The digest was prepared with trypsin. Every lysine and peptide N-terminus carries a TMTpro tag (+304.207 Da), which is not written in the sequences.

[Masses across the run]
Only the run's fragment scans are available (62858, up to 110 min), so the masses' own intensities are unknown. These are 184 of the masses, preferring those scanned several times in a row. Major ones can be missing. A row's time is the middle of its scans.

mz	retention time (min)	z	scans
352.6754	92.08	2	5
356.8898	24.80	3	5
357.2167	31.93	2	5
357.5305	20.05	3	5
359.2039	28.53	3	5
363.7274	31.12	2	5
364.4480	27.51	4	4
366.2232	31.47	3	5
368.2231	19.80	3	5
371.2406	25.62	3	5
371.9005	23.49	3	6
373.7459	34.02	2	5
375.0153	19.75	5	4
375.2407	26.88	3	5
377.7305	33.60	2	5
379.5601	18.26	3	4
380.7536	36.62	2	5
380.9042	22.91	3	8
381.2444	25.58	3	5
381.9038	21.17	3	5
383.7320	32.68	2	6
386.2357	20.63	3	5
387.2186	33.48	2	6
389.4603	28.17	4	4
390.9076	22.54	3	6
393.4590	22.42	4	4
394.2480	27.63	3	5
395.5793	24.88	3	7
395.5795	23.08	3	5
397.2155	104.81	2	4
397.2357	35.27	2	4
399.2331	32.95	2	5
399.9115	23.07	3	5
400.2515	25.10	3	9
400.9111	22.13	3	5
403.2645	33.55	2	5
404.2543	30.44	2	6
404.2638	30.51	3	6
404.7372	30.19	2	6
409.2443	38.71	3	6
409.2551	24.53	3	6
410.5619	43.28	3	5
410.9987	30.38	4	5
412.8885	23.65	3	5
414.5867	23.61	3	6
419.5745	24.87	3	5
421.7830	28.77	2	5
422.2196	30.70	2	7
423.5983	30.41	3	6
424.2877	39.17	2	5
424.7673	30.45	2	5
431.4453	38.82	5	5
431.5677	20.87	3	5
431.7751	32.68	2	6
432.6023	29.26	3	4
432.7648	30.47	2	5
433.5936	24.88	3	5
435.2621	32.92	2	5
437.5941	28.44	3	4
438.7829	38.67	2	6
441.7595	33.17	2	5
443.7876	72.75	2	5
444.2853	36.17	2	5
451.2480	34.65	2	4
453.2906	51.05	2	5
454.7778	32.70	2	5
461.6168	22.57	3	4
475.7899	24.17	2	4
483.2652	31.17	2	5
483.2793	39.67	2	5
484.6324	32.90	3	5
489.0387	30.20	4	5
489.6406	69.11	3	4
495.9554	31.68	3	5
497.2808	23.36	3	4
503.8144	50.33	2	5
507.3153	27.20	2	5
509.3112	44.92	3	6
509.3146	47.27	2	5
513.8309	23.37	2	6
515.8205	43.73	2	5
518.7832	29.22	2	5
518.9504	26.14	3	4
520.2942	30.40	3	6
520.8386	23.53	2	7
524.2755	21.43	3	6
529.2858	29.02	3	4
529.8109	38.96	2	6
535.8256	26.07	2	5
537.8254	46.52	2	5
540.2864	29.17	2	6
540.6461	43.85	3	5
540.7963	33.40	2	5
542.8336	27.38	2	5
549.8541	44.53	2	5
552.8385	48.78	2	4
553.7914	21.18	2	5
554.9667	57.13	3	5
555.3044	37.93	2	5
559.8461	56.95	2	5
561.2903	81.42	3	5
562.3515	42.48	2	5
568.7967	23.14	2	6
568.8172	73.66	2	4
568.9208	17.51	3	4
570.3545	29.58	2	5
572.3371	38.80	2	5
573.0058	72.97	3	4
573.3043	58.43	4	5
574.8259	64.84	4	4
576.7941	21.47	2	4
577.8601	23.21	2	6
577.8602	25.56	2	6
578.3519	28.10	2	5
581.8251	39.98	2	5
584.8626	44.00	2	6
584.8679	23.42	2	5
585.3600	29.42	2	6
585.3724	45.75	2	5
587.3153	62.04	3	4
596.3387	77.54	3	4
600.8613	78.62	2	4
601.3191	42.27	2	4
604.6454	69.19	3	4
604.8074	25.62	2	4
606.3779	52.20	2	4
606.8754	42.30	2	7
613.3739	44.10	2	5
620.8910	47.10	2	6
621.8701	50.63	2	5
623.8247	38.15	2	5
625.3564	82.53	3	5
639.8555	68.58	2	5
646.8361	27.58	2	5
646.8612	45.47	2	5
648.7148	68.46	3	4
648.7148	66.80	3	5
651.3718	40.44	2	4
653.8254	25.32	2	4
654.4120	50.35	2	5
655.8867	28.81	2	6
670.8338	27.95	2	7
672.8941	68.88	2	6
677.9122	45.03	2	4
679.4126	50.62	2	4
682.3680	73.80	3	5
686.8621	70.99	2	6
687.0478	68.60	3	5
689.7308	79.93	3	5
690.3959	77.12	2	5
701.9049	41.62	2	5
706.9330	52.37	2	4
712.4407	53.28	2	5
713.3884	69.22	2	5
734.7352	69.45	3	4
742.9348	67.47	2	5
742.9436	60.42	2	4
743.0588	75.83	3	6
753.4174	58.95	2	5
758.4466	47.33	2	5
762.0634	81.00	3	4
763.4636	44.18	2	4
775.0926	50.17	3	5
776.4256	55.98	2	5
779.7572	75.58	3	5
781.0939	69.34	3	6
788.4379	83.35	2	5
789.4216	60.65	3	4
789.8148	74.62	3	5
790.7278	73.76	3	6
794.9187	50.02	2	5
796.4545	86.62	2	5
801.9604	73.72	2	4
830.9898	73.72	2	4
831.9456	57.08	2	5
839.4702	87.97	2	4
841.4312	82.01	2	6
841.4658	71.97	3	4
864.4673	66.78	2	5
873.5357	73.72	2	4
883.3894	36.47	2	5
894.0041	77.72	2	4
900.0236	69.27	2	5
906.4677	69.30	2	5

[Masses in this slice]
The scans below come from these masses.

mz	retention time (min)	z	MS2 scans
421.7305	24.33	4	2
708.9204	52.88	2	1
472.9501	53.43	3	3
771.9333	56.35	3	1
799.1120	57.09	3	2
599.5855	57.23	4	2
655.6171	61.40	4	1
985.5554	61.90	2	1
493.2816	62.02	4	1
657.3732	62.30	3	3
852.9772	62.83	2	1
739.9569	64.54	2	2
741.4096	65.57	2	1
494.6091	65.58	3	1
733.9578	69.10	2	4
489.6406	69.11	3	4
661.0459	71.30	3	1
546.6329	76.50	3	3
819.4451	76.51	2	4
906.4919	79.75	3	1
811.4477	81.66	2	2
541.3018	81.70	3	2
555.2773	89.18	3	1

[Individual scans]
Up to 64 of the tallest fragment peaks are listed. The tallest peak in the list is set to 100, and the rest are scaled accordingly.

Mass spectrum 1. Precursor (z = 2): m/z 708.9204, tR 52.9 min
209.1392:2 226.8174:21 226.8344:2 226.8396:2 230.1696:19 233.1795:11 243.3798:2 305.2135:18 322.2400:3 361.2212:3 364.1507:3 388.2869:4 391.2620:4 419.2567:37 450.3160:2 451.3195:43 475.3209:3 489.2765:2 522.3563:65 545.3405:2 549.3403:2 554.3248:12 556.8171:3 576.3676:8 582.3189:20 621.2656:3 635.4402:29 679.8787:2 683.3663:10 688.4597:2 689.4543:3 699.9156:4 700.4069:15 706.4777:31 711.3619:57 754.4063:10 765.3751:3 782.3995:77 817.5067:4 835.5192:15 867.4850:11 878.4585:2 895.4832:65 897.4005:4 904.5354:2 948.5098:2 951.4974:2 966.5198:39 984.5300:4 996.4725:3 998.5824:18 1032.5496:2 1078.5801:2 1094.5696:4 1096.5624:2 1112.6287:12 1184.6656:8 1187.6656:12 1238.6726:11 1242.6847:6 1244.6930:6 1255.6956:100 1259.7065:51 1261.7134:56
Candidates:
1) NYEAIAK	very high, 99%
Labelled peaks:
- 451.3195: y1+ +K
- 522.3563: y2+ +A
- 635.4402: y3+ +I
- 706.4777: y4+ +A
- 835.5192: y5+ +E
- 998.5824: y6+ +Y
- 419.2567: b1+ +N
- 582.3189: b2+ +Y
- 711.3619: b3+ +E
- 782.3995: b4+ +A
- 895.4832: b5+ +I
- 966.5198: b6+ +A
- 689.4543: y4-NH3+
- 817.5067: y5-H2O+
- 765.3751: b4-NH3+
- 878.4585: b5-NH3+
- 948.5098: b6-H2O+
- 391.2620: a1+
- 554.3248: a2+
- 683.3663: a3+
- 754.4063: a4+
- 867.4850: a5+
- 699.9156: parent-H2O++
- 700.4069: parent-NH3++
- 364.1507: internal-YEA
- 305.2135: whole tag

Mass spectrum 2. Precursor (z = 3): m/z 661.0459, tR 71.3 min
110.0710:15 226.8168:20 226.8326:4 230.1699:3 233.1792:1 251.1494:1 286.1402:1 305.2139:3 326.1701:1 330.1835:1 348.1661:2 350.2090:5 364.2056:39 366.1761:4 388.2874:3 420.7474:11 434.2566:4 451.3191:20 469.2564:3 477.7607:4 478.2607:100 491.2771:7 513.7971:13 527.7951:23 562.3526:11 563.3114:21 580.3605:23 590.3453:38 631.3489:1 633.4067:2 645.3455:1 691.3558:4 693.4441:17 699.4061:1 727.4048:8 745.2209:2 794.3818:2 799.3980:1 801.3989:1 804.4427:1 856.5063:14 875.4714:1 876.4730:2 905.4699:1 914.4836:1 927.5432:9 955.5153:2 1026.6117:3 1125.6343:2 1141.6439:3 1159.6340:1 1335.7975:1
Candidates:
1) EGVHLDVAYLEK	very high, 99%
Labelled peaks:
- 451.3191: y1+ +K
- 580.3605: y2+ +E
- 693.4441: y3+ +L
- 856.5063: y4+ +Y
- 927.5432: y5+ +A
- 1026.6117: y6+ +V
- 1141.6439: y7+ +D
- 434.2566: b1+ +E
- 491.2771: b2+ +G
- 590.3453: b3+ +V
- 727.4048: b4+ +H
- 364.2056: b4++
- 420.7474: b5++ +L
- 955.5153: b6+ +D
- 478.2607: b6++
- 527.7951: b7++ +V
- 563.3114: b8++ +A
- 469.2564: b6-H2O++
- 562.3526: a3+
- 699.4061: a4+
- 251.1494: internal-HL
- 286.1402: internal-DVA
- 366.1761: internal-HLD
- 110.0710: imm H
- 305.2139: whole tag

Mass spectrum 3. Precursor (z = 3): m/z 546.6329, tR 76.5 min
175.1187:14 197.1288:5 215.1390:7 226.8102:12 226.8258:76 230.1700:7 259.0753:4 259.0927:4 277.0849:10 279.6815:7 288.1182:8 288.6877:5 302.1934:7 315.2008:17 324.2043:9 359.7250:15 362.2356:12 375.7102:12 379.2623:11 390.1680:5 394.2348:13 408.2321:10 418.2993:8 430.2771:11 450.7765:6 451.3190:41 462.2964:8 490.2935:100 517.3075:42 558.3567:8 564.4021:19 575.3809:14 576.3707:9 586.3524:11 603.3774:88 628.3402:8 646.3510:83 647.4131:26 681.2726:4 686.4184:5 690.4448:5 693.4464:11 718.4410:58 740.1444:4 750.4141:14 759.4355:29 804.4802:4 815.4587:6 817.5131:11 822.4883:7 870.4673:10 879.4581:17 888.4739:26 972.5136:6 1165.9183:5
Candidates:
1) GQLM[Oxidation]EIESALAR	very high, 99%
Labelled peaks:
- 175.1187: y1+ +R
- 430.2771: y4+ +ALA
- 517.3075: y5+ +S
- 646.3510: y6+ +E
- 759.4355: y7+ +I
- 888.4739: y8+ +E
- 362.2356: b1+ +G
- 490.2935: b2+ +Q
- 603.3774: b3+ +L
- 750.4141: b4+ +M[Oxidation]
- 879.4581: b5+ +E
- 628.3402: y6-H2O+
- 870.4673: y8-H2O+
- 586.3524: b3-NH3+
- 686.4184: b4-CH4SO+
- 815.4587: b5-CH4SO+
- 462.2964: a2+
- 575.3809: a3+
- 259.0753: internal-M[Oxidation]E-H2O
- 277.0849: internal-M[Oxidation]E
- 288.1182: internal-ESA
- 390.1680: internal-LM[Oxidation]E
Likely also present: AVTAAVEELK/3 at m/z 547.00, with y1+ 451.3190, y2+ 564.4021, b3+ 576.3707, y3+ 693.4464, b5+ 718.4410, b6+ 817.5131, y4+ 822.4883

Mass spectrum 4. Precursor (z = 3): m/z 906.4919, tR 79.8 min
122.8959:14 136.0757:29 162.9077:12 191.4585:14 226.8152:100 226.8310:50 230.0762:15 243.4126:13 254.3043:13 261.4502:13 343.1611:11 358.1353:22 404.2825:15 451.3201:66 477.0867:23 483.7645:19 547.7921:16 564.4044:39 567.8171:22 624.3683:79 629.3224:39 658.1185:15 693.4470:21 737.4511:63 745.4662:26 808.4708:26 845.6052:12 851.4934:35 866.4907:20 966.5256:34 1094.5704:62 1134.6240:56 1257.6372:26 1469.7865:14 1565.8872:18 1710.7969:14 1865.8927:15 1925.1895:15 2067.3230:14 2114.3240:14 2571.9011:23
Candidates:
1) VGYINDQYVLNPTQDELK	very high, 99%
Labelled peaks:
- 451.3201: y1+ +K
- 564.4044: y2+ +L
- 693.4470: y3+ +E
- 808.4708: y4+ +D
- 1134.6240: y7+ +PTQ
- 567.8171: y7++
- 404.2825: b1+ +V
- 624.3683: b3+ +GY
- 737.4511: b4+ +I
- 851.4934: b5+ +N
- 966.5256: b6+ +D
- 1094.5704: b7+ +Q
- 1257.6372: b8+ +Y
- 1469.7865: b10+ +VL
- 230.0762: internal-ND
- 343.1611: internal-IND
- 358.1353: internal-NDQ
- 136.0757: imm Y

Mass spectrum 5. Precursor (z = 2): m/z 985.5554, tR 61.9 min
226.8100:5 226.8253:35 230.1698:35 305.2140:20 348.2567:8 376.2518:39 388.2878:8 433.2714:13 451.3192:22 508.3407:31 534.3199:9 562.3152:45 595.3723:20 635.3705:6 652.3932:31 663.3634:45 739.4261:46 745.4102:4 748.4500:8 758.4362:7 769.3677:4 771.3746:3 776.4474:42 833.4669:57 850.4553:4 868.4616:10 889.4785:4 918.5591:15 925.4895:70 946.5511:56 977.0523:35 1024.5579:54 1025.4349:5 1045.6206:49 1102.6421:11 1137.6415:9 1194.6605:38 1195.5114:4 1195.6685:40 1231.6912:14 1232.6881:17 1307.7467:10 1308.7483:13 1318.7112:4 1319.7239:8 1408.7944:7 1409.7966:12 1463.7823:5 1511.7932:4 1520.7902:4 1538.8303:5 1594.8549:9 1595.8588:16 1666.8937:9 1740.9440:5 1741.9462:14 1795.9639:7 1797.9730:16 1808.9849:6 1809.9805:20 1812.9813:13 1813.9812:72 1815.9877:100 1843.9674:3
Candidates:
1) AGETLGIVGESGSGK	moderate, 80%
2) AGETLGLVGESGSGK	very low, 20%
I/L variants: identical fragment masses.
Labelled peaks (top candidate):
- 451.3192: y1+ +K
- 508.3407: y2+ +G
- 595.3723: y3+ +S
- 652.3932: y4+ +G
- 739.4261: y5+ +S
- 868.4616: y6+ +E
- 925.4895: y7+ +G
- 1024.5579: y8+ +V
- 1137.6415: y9+ +I
- 1194.6605: y10+ +G
- 1307.7467: y11+ +L
- 1408.7944: y12+ +T
- 1594.8549: y14+ +GE
- 376.2518: b1+ +A
- 433.2714: b2+ +G
- 562.3152: b3+ +E
- 663.3634: b4+ +T
- 776.4474: b5+ +L
- 833.4669: b6+ +G
- 946.5511: b7+ +I
- 1045.6206: b8+ +V
- 1102.6421: b9+ +G
- 1231.6912: b10+ +E
- 1318.7112: b11+ +S
- 635.3705: y4-NH3+
- 850.4553: y6-H2O+
- 758.4362: b5-H2O+
- 348.2567: a1+
- 534.3199: a3+
- 748.4500: a5+
- 918.5591: a7+
- 305.2140: whole tag
- 1195.6685: y10+ M+1
- 1232.6881: b10+ M+1
- 1308.7483: y11+ M+1
- 1409.7966: y12+ M+1
- 1595.8588: y14+ M+1

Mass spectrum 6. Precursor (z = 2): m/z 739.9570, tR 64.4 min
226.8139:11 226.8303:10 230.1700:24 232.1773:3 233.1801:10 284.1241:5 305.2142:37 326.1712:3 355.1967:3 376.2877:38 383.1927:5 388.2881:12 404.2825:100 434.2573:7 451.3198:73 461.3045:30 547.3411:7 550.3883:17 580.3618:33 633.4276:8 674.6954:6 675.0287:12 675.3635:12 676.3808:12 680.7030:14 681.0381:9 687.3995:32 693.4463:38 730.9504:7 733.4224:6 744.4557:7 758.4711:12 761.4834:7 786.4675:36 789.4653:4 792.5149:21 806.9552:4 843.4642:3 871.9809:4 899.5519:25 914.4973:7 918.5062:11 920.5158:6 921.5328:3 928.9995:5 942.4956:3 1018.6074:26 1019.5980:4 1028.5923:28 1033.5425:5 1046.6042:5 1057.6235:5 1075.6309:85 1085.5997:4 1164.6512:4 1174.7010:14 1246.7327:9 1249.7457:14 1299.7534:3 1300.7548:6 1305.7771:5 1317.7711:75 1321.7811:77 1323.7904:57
Candidates:
1) VGPEVLEK	very high, 99%
Labelled peaks:
- 451.3198: y1+ +K
- 580.3618: y2+ +E
- 693.4463: y3+ +L
- 792.5149: y4+ +V
- 1018.6074: y6+ +PE
- 1075.6309: y7+ +G
- 404.2825: b1+ +V
- 461.3045: b2+ +G
- 687.3995: b4+ +PE
- 786.4675: b5+ +V
- 899.5519: b6+ +L
- 1028.5923: b7+ +E
- 1057.6235: y7-H2O+
- 376.2877: a1+
- 758.4711: a5+
- 730.9504: parent-H2O++
- 284.1241: internal-GPE
- 326.1712: internal-PEV
- 383.1927: internal-GPEV
- 305.2142: whole tag

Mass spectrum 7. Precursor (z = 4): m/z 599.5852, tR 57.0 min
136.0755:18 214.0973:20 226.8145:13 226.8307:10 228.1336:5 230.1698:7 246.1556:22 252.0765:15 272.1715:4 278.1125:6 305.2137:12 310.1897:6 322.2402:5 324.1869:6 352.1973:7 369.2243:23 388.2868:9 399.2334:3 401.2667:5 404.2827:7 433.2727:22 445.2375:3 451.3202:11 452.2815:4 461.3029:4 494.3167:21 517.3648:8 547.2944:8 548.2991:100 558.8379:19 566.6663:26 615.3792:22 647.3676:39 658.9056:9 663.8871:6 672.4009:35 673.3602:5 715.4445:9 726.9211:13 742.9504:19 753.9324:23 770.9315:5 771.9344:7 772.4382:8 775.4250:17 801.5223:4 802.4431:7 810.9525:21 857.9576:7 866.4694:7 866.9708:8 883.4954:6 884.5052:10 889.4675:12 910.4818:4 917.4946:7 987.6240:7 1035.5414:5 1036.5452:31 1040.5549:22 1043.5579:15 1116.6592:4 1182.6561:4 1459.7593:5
Candidates:
1) QDVQNYNLESVKPPR	very high, 99%
Labelled peaks:
- 272.1715: y2+ +PR
- 369.2243: y3+ +P
- 801.5223: y4+ +K
- 401.2667: y4++
- 987.6240: y6+ +SV
- 494.3167: y6++
- 1116.6592: y7+ +E
- 558.8379: y7++
- 615.3792: y8++ +L
- 672.4009: y9++ +N
- 753.9324: y10++ +Y
- 810.9525: y11++ +N
- 433.2727: b1+ +Q
- 548.2991: b2+ +D
- 647.3676: b3+ +V
- 775.4250: b4+ +Q
- 889.4675: b5+ +N
- 352.1973: y3-NH3+
- 663.8871: y9-NH3++
- 802.4431: y11-NH3++
- 866.4694: y12-NH3++
- 228.1336: internal-VQ
- 278.1125: internal-NY
- 136.0755: imm Y
- 305.2137: whole tag
- 866.9708: y12-NH3++ M+1

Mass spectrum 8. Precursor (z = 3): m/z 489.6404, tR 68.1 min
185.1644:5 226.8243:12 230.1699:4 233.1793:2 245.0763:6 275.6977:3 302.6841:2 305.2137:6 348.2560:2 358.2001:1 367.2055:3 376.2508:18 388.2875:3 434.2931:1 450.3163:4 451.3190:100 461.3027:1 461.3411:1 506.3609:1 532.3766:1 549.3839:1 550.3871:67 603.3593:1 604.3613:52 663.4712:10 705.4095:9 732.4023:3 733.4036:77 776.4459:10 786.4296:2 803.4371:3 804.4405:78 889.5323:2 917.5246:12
Candidates:
1) ALDEALVK	very high, 99%
Labelled peaks:
- 451.3190: y1+ +K
- 550.3871: y2+ +V
- 275.6977: y2++
- 663.4712: y3+ +L
- 376.2508: b1+ +A
- 604.3613: b3+ +LD
- 733.4036: b4+ +E
- 804.4405: b5+ +A
- 917.5246: b6+ +L
- 434.2931: y1-NH3+
- 532.3766: y2-H2O+
- 786.4296: b5-H2O+
- 348.2560: a1+
- 461.3411: a2+
- 705.4095: a4+
- 776.4459: a5+
- 889.5323: a6+
- 245.0763: internal-DE
- 305.2137: whole tag

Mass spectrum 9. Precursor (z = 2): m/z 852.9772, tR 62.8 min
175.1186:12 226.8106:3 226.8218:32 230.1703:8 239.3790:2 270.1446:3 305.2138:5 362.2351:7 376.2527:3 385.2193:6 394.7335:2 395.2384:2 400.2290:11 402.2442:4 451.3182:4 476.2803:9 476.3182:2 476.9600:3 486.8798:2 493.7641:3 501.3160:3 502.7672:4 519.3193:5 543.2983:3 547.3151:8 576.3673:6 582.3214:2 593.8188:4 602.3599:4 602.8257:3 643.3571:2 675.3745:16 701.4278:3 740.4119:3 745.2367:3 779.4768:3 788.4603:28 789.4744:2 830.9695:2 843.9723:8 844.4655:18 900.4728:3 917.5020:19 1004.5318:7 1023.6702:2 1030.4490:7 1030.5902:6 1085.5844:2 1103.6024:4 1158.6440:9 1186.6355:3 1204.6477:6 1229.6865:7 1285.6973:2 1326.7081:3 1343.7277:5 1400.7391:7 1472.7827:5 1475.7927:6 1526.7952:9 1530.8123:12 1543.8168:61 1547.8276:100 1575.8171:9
Candidates:
1) GNAQLESVTVNLR	very high, 99%
Labelled peaks:
- 175.1186: y1+ +R
- 402.2442: y3+ +NL
- 501.3160: y4+ +V
- 602.3599: y5+ +T
- 701.4278: y6+ +V
- 394.7335: y7++ +S
- 1030.5902: y9+ +LE
- 1158.6440: y10+ +Q
- 1229.6865: y11+ +A
- 1343.7277: y12+ +N
- 362.2351: b1+ +G
- 476.2803: b2+ +N
- 547.3151: b3+ +A
- 675.3745: b4+ +Q
- 788.4603: b5+ +L
- 917.5020: b6+ +E
- 1004.5318: b7+ +S
- 1103.6024: b8+ +V
- 1204.6477: b9+ +T
- 385.2193: y3-NH3+
- 1326.7081: y12-NH3+
- 900.4728: b6-NH3+
- 1085.5844: b8-H2O+
- 1186.6355: b9-H2O+
- 1285.6973: b10-H2O+
- 1400.7391: b11-NH3+
- 519.3193: a3+
- 843.9723: parent-H2O++
- 844.4655: parent-NH3++
- 305.2138: whole tag

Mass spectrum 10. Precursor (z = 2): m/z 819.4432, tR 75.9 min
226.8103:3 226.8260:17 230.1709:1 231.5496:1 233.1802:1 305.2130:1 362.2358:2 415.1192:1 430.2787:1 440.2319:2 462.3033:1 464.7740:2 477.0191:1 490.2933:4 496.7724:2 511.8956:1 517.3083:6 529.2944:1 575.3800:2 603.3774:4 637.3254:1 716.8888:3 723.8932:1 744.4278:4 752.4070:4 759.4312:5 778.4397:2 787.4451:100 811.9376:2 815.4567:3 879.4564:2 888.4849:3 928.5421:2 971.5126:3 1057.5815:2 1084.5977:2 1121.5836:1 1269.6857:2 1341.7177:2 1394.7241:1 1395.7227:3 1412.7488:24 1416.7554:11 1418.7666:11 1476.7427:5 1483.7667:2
The same neutral mass as scan 3, at another charge. Recurring here: scan 3's b1+, b2+, b3+, b5+, y4+, y5+, y7+ and y8+.
Candidates:
1) GQLM[Oxidation]EIESALAR	high, 90%
Labelled peaks:
- 430.2787: y4+
- 517.3083: y5+ +S
- 759.4312: y7+ +IE
- 888.4849: y8+ +E
- 362.2358: b1+ +G
- 490.2933: b2+ +Q
- 603.3774: b3+ +L
- 879.4564: b5+ +M[Oxidation]E
- 1121.5836: b7+ +IE
- 971.5126: y9-CH4SO+
- 1084.5977: y10-CH4SO+
- 815.4567: b5-CH4SO+
- 928.5421: b6-CH4SO+
- 1057.5815: b7-CH4SO+
- 462.3033: a2+
- 575.3800: a3+
- 787.4451: parent-CH4SO++
- 305.2130: whole tag

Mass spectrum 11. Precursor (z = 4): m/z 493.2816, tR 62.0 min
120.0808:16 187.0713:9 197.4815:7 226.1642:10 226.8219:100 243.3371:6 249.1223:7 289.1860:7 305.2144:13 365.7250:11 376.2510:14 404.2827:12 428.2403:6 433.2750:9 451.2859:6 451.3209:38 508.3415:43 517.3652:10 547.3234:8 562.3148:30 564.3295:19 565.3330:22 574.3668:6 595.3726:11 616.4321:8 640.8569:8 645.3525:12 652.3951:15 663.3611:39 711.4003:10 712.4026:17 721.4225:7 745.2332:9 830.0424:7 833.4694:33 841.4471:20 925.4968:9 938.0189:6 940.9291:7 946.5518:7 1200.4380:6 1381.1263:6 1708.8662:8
Candidates:
1) AGETLGIVGESGSGK	moderate, 80%
2) AGETLGLVGESGSGK	very low, 20%
I/L variants: identical fragment masses.
Labelled peaks (top candidate):
- 451.3209: y1+ +K
- 226.1642: y1++
- 508.3415: y2+ +G
- 595.3726: y3+ +S
- 652.3951: y4+ +G
- 925.4968: y7+ +GES
- 376.2510: b1+ +A
- 433.2750: b2+ +G
- 562.3148: b3+ +E
- 663.3611: b4+ +T
- 833.4694: b6+ +LG
- 946.5518: b7+ +I
- 289.1860: y3-H2O++
- 721.4225: y5-H2O+
- 645.3525: b4-H2O+
- 187.0713: internal-GE
- 305.2144: whole tag

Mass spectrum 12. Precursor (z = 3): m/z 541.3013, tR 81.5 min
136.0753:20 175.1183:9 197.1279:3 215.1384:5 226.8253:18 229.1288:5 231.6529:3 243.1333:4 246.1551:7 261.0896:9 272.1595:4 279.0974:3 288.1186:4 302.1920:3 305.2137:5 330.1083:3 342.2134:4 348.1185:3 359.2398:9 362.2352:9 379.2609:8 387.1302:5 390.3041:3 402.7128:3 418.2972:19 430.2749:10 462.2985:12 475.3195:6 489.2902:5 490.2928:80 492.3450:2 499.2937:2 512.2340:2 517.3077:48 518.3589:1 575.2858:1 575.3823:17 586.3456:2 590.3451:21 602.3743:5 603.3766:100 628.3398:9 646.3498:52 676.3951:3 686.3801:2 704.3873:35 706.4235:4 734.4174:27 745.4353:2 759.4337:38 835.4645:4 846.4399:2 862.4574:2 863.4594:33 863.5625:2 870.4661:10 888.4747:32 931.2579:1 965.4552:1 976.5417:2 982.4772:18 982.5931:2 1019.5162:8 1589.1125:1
Relative to scan 10, this peptide measures about 15.99 Da lighter. The peaks in common include that scan's b1+, b2+, b3+, y4+, y5+, y7+ and y8+. Moved by the same mass: scan 10's b5+ to 863.4594.
Candidates:
1) GQLMEIESALAR	very high, 99%
Labelled peaks:
- 175.1183: y1+ +R
- 246.1551: y2+ +A
- 359.2398: y3+ +L
- 430.2749: y4+ +A
- 517.3077: y5+ +S
- 646.3498: y6+ +E
- 759.4337: y7+ +I
- 888.4747: y8+ +E
- 1019.5162: y9+ +M
- 362.2352: b1+ +G
- 490.2928: b2+ +Q
- 603.3766: b3+ +L
- 734.4174: b4+ +M
- 863.4594: b5+ +E
- 976.5417: b6+ +I
- 229.1288: y2-NH3+
- 342.2134: y3-NH3+
- 499.2937: y5-H2O+
- 628.3398: y6-H2O+
- 870.4661: y8-H2O+
- 586.3456: b3-NH3+
- 846.4399: b5-NH3+
- 462.2985: a2+
- 575.3823: a3+
- 706.4235: a4+
- 835.4645: a5+
- 215.1384: internal-EI-CO
- 243.1333: internal-EI
- 261.0896: internal-ME
- 272.1595: internal-SAL
- 288.1186: internal-ESA
- 305.2137: whole tag

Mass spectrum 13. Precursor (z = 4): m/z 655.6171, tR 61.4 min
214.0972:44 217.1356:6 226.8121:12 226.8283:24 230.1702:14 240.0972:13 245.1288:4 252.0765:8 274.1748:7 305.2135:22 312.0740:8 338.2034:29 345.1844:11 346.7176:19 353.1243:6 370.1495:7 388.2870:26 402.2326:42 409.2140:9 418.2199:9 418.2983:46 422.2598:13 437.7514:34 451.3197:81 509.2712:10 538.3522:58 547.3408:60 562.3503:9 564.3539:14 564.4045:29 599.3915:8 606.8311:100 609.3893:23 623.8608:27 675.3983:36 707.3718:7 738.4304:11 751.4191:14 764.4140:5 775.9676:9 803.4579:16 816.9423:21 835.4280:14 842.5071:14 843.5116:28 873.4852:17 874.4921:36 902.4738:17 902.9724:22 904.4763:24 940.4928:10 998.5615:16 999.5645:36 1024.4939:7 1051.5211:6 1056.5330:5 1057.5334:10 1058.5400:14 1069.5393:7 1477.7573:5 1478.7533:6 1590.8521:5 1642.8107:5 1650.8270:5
Candidates:
1) LEQQALMKESDEASK	very high, 99%
Labelled peaks:
- 451.3197: y1+ +K
- 538.3522: y2+ +S
- 609.3893: y3+ +A
- 738.4304: y4+ +E
- 940.4928: y6+ +SD
- 1069.5393: y7+ +E
- 751.4191: y8++ +K
- 816.9423: y9++ +M
- 873.4852: y10++ +L
- 418.2983: b1+ +L
- 547.3408: b2+ +E
- 675.3983: b3+ +Q
- 803.4579: b4+ +Q
- 874.4921: b5+ +A
- 775.9676: b8++ +LMK
- 1051.5211: y7-H2O+
- 764.4140: internal-KESD
- 305.2135: whole tag

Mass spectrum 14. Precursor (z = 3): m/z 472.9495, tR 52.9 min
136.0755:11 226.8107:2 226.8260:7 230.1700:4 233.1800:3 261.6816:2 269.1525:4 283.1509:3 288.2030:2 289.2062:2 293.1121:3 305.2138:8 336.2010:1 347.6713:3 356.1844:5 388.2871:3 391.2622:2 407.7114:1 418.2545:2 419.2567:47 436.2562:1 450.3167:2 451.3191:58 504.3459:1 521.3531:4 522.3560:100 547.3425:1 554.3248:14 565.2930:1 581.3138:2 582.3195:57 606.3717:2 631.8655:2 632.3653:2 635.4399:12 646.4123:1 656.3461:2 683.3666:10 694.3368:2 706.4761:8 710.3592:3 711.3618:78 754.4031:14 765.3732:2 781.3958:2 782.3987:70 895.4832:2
Same neutral mass as scan 1, at another charge and at about the same time. The peaks in common include that scan's b2+, b3+, b4+, b5+, y1+, y2+, y3+ and y4+.
Candidates:
1) NYEAIAK	very high, 99%
Labelled peaks:
- 451.3191: y1+ +K
- 522.3560: y2+ +A
- 261.6816: y2++
- 635.4399: y3+ +I
- 706.4761: y4+ +A
- 419.2567: b1+ +N
- 582.3195: b2+ +Y
- 711.3618: b3+ +E
- 782.3987: b4+ +A
- 895.4832: b5+ +I
- 504.3459: y2-H2O+
- 565.2930: b2-NH3+
- 694.3368: b3-NH3+
- 765.3732: b4-NH3+
- 391.2622: a1+
- 554.3248: a2+
- 683.3666: a3+
- 754.4031: a4+
- 293.1121: internal-YE
- 136.0755: imm Y
- 305.2138: whole tag

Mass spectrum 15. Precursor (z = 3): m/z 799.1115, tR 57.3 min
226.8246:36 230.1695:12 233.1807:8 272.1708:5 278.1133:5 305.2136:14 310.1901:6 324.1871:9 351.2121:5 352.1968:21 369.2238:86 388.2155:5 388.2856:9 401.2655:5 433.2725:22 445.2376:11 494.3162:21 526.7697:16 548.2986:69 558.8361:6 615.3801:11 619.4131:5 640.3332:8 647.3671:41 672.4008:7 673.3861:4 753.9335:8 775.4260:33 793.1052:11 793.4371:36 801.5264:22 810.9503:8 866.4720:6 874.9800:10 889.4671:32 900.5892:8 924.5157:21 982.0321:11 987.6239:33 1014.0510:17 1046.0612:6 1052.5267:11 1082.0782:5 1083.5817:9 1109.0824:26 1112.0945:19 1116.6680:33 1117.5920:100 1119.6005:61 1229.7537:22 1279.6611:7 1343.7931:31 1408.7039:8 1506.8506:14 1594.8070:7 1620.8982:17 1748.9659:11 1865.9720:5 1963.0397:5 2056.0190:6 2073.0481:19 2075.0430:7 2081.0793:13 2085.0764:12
Same neutral mass as scan 7, at another charge and at about the same time. Shared peaks include that scan's y6+, y6++, y7+, y7++, y8++, y9++, y10++ and y11++.
Candidates:
1) QDVQNYNLESVKPPR	very high, 99%
Labelled peaks:
- 272.1708: y2+ +PR
- 369.2238: y3+ +P
- 801.5264: y4+ +K
- 401.2655: y4++
- 900.5892: y5+ +V
- 987.6239: y6+ +S
- 494.3162: y6++
- 1116.6680: y7+ +E
- 558.8361: y7++
- 1229.7537: y8+ +L
- 615.3801: y8++
- 1343.7931: y9+ +N
- 672.4008: y9++
- 1506.8506: y10+ +Y
- 753.9335: y10++
- 1620.8982: y11+ +N
- 810.9503: y11++
- 1748.9659: y12+ +Q
- 874.9800: y12++
- 924.5157: y13++ +V
- 1963.0397: y14+ +D
- 982.0321: y14++
- 433.2725: b1+ +Q
- 548.2986: b2+ +D
- 647.3671: b3+ +V
- 775.4260: b4+ +Q
- 889.4671: b5+ +N
- 1052.5267: b6+ +Y
- 1279.6611: b8+ +NL
- 1408.7039: b9+ +E
- 1594.8070: b11+ +SV
- 1014.0510: b12++ +K
- 351.2121: y3-H2O+
- 352.1968: y3-NH3+
- 866.4720: y12-NH3++
- 793.1052: parent-H2O+++
- 793.4371: parent-NH3+++
- 278.1133: internal-NY
- 619.4131: internal-SVK
- 305.2136: whole tag

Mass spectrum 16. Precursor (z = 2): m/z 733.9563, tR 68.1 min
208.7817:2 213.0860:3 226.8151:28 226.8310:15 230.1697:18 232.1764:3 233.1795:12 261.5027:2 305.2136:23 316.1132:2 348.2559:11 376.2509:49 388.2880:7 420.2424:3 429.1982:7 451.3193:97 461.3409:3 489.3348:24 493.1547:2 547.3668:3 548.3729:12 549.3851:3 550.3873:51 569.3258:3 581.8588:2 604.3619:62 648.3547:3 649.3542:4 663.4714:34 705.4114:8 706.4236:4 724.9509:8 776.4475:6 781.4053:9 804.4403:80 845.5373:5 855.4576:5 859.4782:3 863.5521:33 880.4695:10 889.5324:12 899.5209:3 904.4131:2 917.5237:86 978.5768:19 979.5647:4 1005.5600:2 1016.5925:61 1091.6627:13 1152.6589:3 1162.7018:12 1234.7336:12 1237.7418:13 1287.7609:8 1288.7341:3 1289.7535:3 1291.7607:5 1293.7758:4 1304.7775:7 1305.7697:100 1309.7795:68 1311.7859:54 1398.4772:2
Same neutral mass as scan 8, at another charge and at about the same time. Recurring here: scan 8's b1+, b3+, b5+, b6+, y1+, y2+ and y3+.
Candidates:
1) ALDEALVK	very high, 99%
Labelled peaks:
- 451.3193: y1+ +K
- 550.3873: y2+ +V
- 663.4714: y3+ +L
- 863.5521: y5+ +EA
- 978.5768: y6+ +D
- 1091.6627: y7+ +L
- 376.2509: b1+ +A
- 489.3348: b2+ +L
- 604.3619: b3+ +D
- 804.4403: b5+ +EA
- 917.5237: b6+ +L
- 1016.5925: b7+ +V
- 845.5373: y5-H2O+
- 899.5209: b6-H2O+
- 348.2559: a1+
- 461.3409: a2+
- 776.4475: a5+
- 889.5324: a6+
- 724.9509: parent-H2O++
- 316.1132: internal-DEA
- 429.1982: internal-LDEA
- 305.2136: whole tag

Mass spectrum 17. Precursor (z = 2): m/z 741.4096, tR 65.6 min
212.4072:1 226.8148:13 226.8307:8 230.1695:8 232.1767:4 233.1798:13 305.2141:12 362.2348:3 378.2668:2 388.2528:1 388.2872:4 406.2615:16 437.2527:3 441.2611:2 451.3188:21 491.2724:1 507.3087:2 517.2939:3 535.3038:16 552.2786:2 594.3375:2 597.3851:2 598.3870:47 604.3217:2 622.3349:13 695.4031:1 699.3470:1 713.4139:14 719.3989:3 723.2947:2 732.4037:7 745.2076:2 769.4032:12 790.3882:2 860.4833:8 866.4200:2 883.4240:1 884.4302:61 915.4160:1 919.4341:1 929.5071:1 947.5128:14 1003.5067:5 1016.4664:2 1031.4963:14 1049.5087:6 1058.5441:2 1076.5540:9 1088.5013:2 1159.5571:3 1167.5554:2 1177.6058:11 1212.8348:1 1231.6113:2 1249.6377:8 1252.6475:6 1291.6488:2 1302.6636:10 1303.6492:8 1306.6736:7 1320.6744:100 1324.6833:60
Candidates:
1) TESFDFK	very high, 99%
Labelled peaks:
- 451.3188: y1+ +K
- 598.3870: y2+ +F
- 713.4139: y3+ +D
- 860.4833: y4+ +F
- 947.5128: y5+ +S
- 1076.5540: y6+ +E
- 406.2615: b1+ +T
- 535.3038: b2+ +E
- 622.3349: b3+ +S
- 769.4032: b4+ +F
- 884.4302: b5+ +D
- 1031.4963: b6+ +F
- 695.4031: y3-H2O+
- 929.5071: y5-H2O+
- 1058.5441: y6-H2O+
- 517.2939: b2-H2O+
- 604.3217: b3-H2O+
- 866.4200: b5-H2O+
- 378.2668: a1+
- 507.3087: a2+
- 594.3375: a3+
- 1003.5067: a6+
- 732.4037: parent-H2O++
- 305.2141: whole tag

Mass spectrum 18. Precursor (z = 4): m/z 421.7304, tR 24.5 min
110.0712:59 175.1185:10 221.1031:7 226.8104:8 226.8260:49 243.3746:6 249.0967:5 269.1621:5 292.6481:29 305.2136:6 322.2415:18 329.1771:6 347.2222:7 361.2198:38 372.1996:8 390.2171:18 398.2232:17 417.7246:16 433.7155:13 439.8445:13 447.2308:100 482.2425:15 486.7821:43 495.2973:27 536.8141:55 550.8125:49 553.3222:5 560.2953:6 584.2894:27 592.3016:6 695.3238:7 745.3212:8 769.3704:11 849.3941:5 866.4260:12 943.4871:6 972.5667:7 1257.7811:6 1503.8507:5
Candidates:
1) RPYPPGQHGQSR	very high, 99%
Labelled peaks:
- 175.1185: y1+ +R
- 447.2308: y4+ +GQS
- 584.2894: y5+ +H
- 292.6481: y5++
- 769.3704: y7+ +GQ
- 866.4260: y8+ +P
- 433.7155: y8++
- 482.2425: y9++ +P
- 361.2198: b3++ +RPY
- 972.5667: b6+ +PPG
- 486.7821: b6++
- 550.8125: b7++ +Q
- 372.1996: y3-H2O+
- 695.3238: y6-NH3+
- 849.3941: y8-NH3+
- 110.0712: imm H
- 305.2136: whole tag

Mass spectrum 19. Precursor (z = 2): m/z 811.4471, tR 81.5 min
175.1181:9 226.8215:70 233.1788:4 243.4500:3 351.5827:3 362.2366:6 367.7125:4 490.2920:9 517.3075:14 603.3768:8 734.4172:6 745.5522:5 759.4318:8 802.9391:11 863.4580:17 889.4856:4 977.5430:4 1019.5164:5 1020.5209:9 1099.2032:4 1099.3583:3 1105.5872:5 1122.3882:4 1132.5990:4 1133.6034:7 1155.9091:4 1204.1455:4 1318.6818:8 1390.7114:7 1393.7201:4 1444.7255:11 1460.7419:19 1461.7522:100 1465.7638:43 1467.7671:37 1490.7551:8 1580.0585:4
Same neutral mass as scan 12, at another charge and at about the same time. Recurring here: scan 12's b2+, b3+, b4+, b5+, y1+, y5+, y7+ and y9+.
Candidates:
1) GQLMEIESALAR	very high, 99%
Labelled peaks:
- 175.1181: y1+ +R
- 517.3075: y5+
- 759.4318: y7+ +IE
- 1019.5164: y9+ +ME
- 1132.5990: y10+ +L
- 362.2366: b1+ +G
- 490.2920: b2+ +Q
- 603.3768: b3+ +L
- 734.4172: b4+ +M
- 863.4580: b5+ +E
- 1105.5872: b7+ +IE
- 802.9391: parent-NH3++

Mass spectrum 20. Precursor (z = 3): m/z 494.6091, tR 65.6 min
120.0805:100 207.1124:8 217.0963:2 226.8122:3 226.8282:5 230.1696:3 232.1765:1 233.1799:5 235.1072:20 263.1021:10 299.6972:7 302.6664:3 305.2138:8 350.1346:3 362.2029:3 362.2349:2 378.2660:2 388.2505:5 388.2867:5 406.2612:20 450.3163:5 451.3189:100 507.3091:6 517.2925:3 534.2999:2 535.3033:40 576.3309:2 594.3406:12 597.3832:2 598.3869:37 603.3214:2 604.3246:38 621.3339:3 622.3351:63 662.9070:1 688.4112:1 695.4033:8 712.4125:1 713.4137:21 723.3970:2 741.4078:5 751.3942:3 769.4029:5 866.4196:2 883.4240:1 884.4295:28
Same neutral mass as scan 17, in a different charge state and at about the same time. Shared peaks include that scan's b1+, b2+, b3+, b4+, b5+, y1+, y2+ and y3+.
Candidates:
1) TESFDFK	very high, 98%
Labelled peaks:
- 451.3189: y1+ +K
- 598.3869: y2+ +F
- 299.6972: y2++
- 713.4137: y3+ +D
- 406.2612: b1+ +T
- 535.3033: b2+ +E
- 622.3351: b3+ +S
- 769.4029: b4+ +F
- 884.4295: b5+ +D
- 695.4033: y3-H2O+
- 517.2925: b2-H2O+
- 604.3246: b3-H2O+
- 751.3942: b4-H2O+
- 866.4196: b5-H2O+
- 378.2660: a1+
- 507.3091: a2+
- 594.3406: a3+
- 741.4078: parent++
- 207.1124: internal-SF-CO
- 217.0963: internal-SF-H2O
- 235.1072: internal-SF
- 263.1021: internal-FD
- 350.1346: internal-SFD
- 120.0805: imm F
- 305.2138: whole tag

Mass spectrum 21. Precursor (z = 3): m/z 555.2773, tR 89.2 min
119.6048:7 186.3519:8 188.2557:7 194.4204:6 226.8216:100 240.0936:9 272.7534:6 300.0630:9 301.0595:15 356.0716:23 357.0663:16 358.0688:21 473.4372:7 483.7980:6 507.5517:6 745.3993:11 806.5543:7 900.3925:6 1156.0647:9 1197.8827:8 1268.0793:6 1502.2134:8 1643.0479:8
Candidates: none found

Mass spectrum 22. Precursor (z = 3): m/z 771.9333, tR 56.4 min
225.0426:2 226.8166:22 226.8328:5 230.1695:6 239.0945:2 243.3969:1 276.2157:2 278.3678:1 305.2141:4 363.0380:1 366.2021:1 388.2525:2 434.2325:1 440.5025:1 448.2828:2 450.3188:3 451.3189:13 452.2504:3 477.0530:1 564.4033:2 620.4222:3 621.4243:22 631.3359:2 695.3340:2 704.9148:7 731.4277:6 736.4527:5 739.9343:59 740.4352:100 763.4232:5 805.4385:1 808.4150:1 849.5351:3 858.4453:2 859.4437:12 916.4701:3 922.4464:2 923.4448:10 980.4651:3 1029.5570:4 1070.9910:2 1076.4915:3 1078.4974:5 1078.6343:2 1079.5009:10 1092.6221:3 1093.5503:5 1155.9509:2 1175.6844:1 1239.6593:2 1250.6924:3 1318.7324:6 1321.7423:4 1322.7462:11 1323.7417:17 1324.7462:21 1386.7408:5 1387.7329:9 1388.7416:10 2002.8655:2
Candidates: no peptide assigned
Seems to contain ions of: M[Oxidation]NELDGIK/2 at m/z 772.43, with y1+ 451.3189, y2+ 564.4033, y3+ 621.4243, b3+ 695.3340, y4+ 736.4527, b4+ 808.4150, y5+ 849.5351, b5+ 923.4448, b6+ 980.4651, y7+ 1092.6221, b7+ 1093.5503

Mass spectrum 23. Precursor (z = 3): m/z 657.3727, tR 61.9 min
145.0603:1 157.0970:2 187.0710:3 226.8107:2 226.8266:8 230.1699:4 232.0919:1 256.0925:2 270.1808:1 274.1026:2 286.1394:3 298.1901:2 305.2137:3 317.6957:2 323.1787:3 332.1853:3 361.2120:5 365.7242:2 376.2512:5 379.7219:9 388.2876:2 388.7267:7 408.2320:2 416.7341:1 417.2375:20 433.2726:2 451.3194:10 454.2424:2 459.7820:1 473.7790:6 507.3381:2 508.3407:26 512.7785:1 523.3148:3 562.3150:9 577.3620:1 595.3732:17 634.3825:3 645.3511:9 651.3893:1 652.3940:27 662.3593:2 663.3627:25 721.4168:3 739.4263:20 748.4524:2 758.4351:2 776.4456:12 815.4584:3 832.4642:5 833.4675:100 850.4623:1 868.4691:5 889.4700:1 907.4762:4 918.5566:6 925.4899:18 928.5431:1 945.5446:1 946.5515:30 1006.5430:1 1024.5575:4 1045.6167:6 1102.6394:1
Candidates:
1) AGETLGIVGESGSGK	moderate, 80%
2) AGETLGLVGESGSGK	very low, 20%
I/L variants: identical fragment masses.
Labelled peaks (top candidate):
- 451.3194: y1+ +K
- 508.3407: y2+ +G
- 595.3732: y3+ +S
- 298.1901: y3++
- 652.3940: y4+ +G
- 739.4263: y5+ +S
- 868.4691: y6+ +E
- 925.4899: y7+ +G
- 1024.5575: y8+ +V
- 512.7785: y8++
- 376.2512: b1+ +A
- 433.2726: b2+ +G
- 562.3150: b3+ +E
- 663.3627: b4+ +T
- 776.4456: b5+ +L
- 833.4675: b6+ +G
- 946.5515: b7+ +I
- 1045.6167: b8+ +V
- 1102.6394: b9+ +G
- 577.3620: y3-H2O+
- 634.3825: y4-H2O+
- 317.6957: y4-H2O++
- 721.4168: y5-H2O+
- 361.2120: y5-H2O++
- 850.4623: y6-H2O+
- 907.4762: y7-H2O+
- 454.2424: y7-H2O++
- 1006.5430: y8-H2O+
- 645.3511: b4-H2O+
- 758.4351: b5-H2O+
- 815.4584: b6-H2O+
- 928.5431: b7-H2O+
- 748.4524: a5+
- 918.5566: a7+
- 145.0603: internal-SG
- 157.0970: internal-VG
- 187.0710: internal-GE
- 232.0919: internal-SGS
- 256.0925: internal-GES-H2O
- 270.1808: internal-GIV
- 274.1026: internal-GES
- 286.1394: internal-VGE
- 305.2137: whole tag

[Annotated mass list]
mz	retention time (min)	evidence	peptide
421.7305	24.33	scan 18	RPYPPGQHGQSR
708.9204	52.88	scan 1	NYEAIAK
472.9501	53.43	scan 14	NYEAIAK
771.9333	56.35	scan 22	no label
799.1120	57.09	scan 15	QDVQNYNLESVKPPR
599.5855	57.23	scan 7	QDVQNYNLESVKPPR
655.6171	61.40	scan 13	LEQQALMKESDEASK
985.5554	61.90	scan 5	AGETLGIVGESGSGK (I or L uncertain)
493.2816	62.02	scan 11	AGETLGIVGESGSGK (I or L uncertain)
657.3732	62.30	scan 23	AGETLGIVGESGSGK (I or L uncertain)
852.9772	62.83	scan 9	GNAQLESVTVNLR
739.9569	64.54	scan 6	VGPEVLEK
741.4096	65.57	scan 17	TESFDFK
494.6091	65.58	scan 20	TESFDFK
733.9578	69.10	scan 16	ALDEALVK
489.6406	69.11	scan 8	ALDEALVK
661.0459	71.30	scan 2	EGVHLDVAYLEK
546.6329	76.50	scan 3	GQLM[Oxidation]EIESALAR
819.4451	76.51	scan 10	GQLM[Oxidation]EIESALAR
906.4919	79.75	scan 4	VGYINDQYVLNPTQDELK
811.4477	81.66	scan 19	GQLMEIESALAR
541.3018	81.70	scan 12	GQLMEIESALAR
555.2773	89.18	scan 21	no label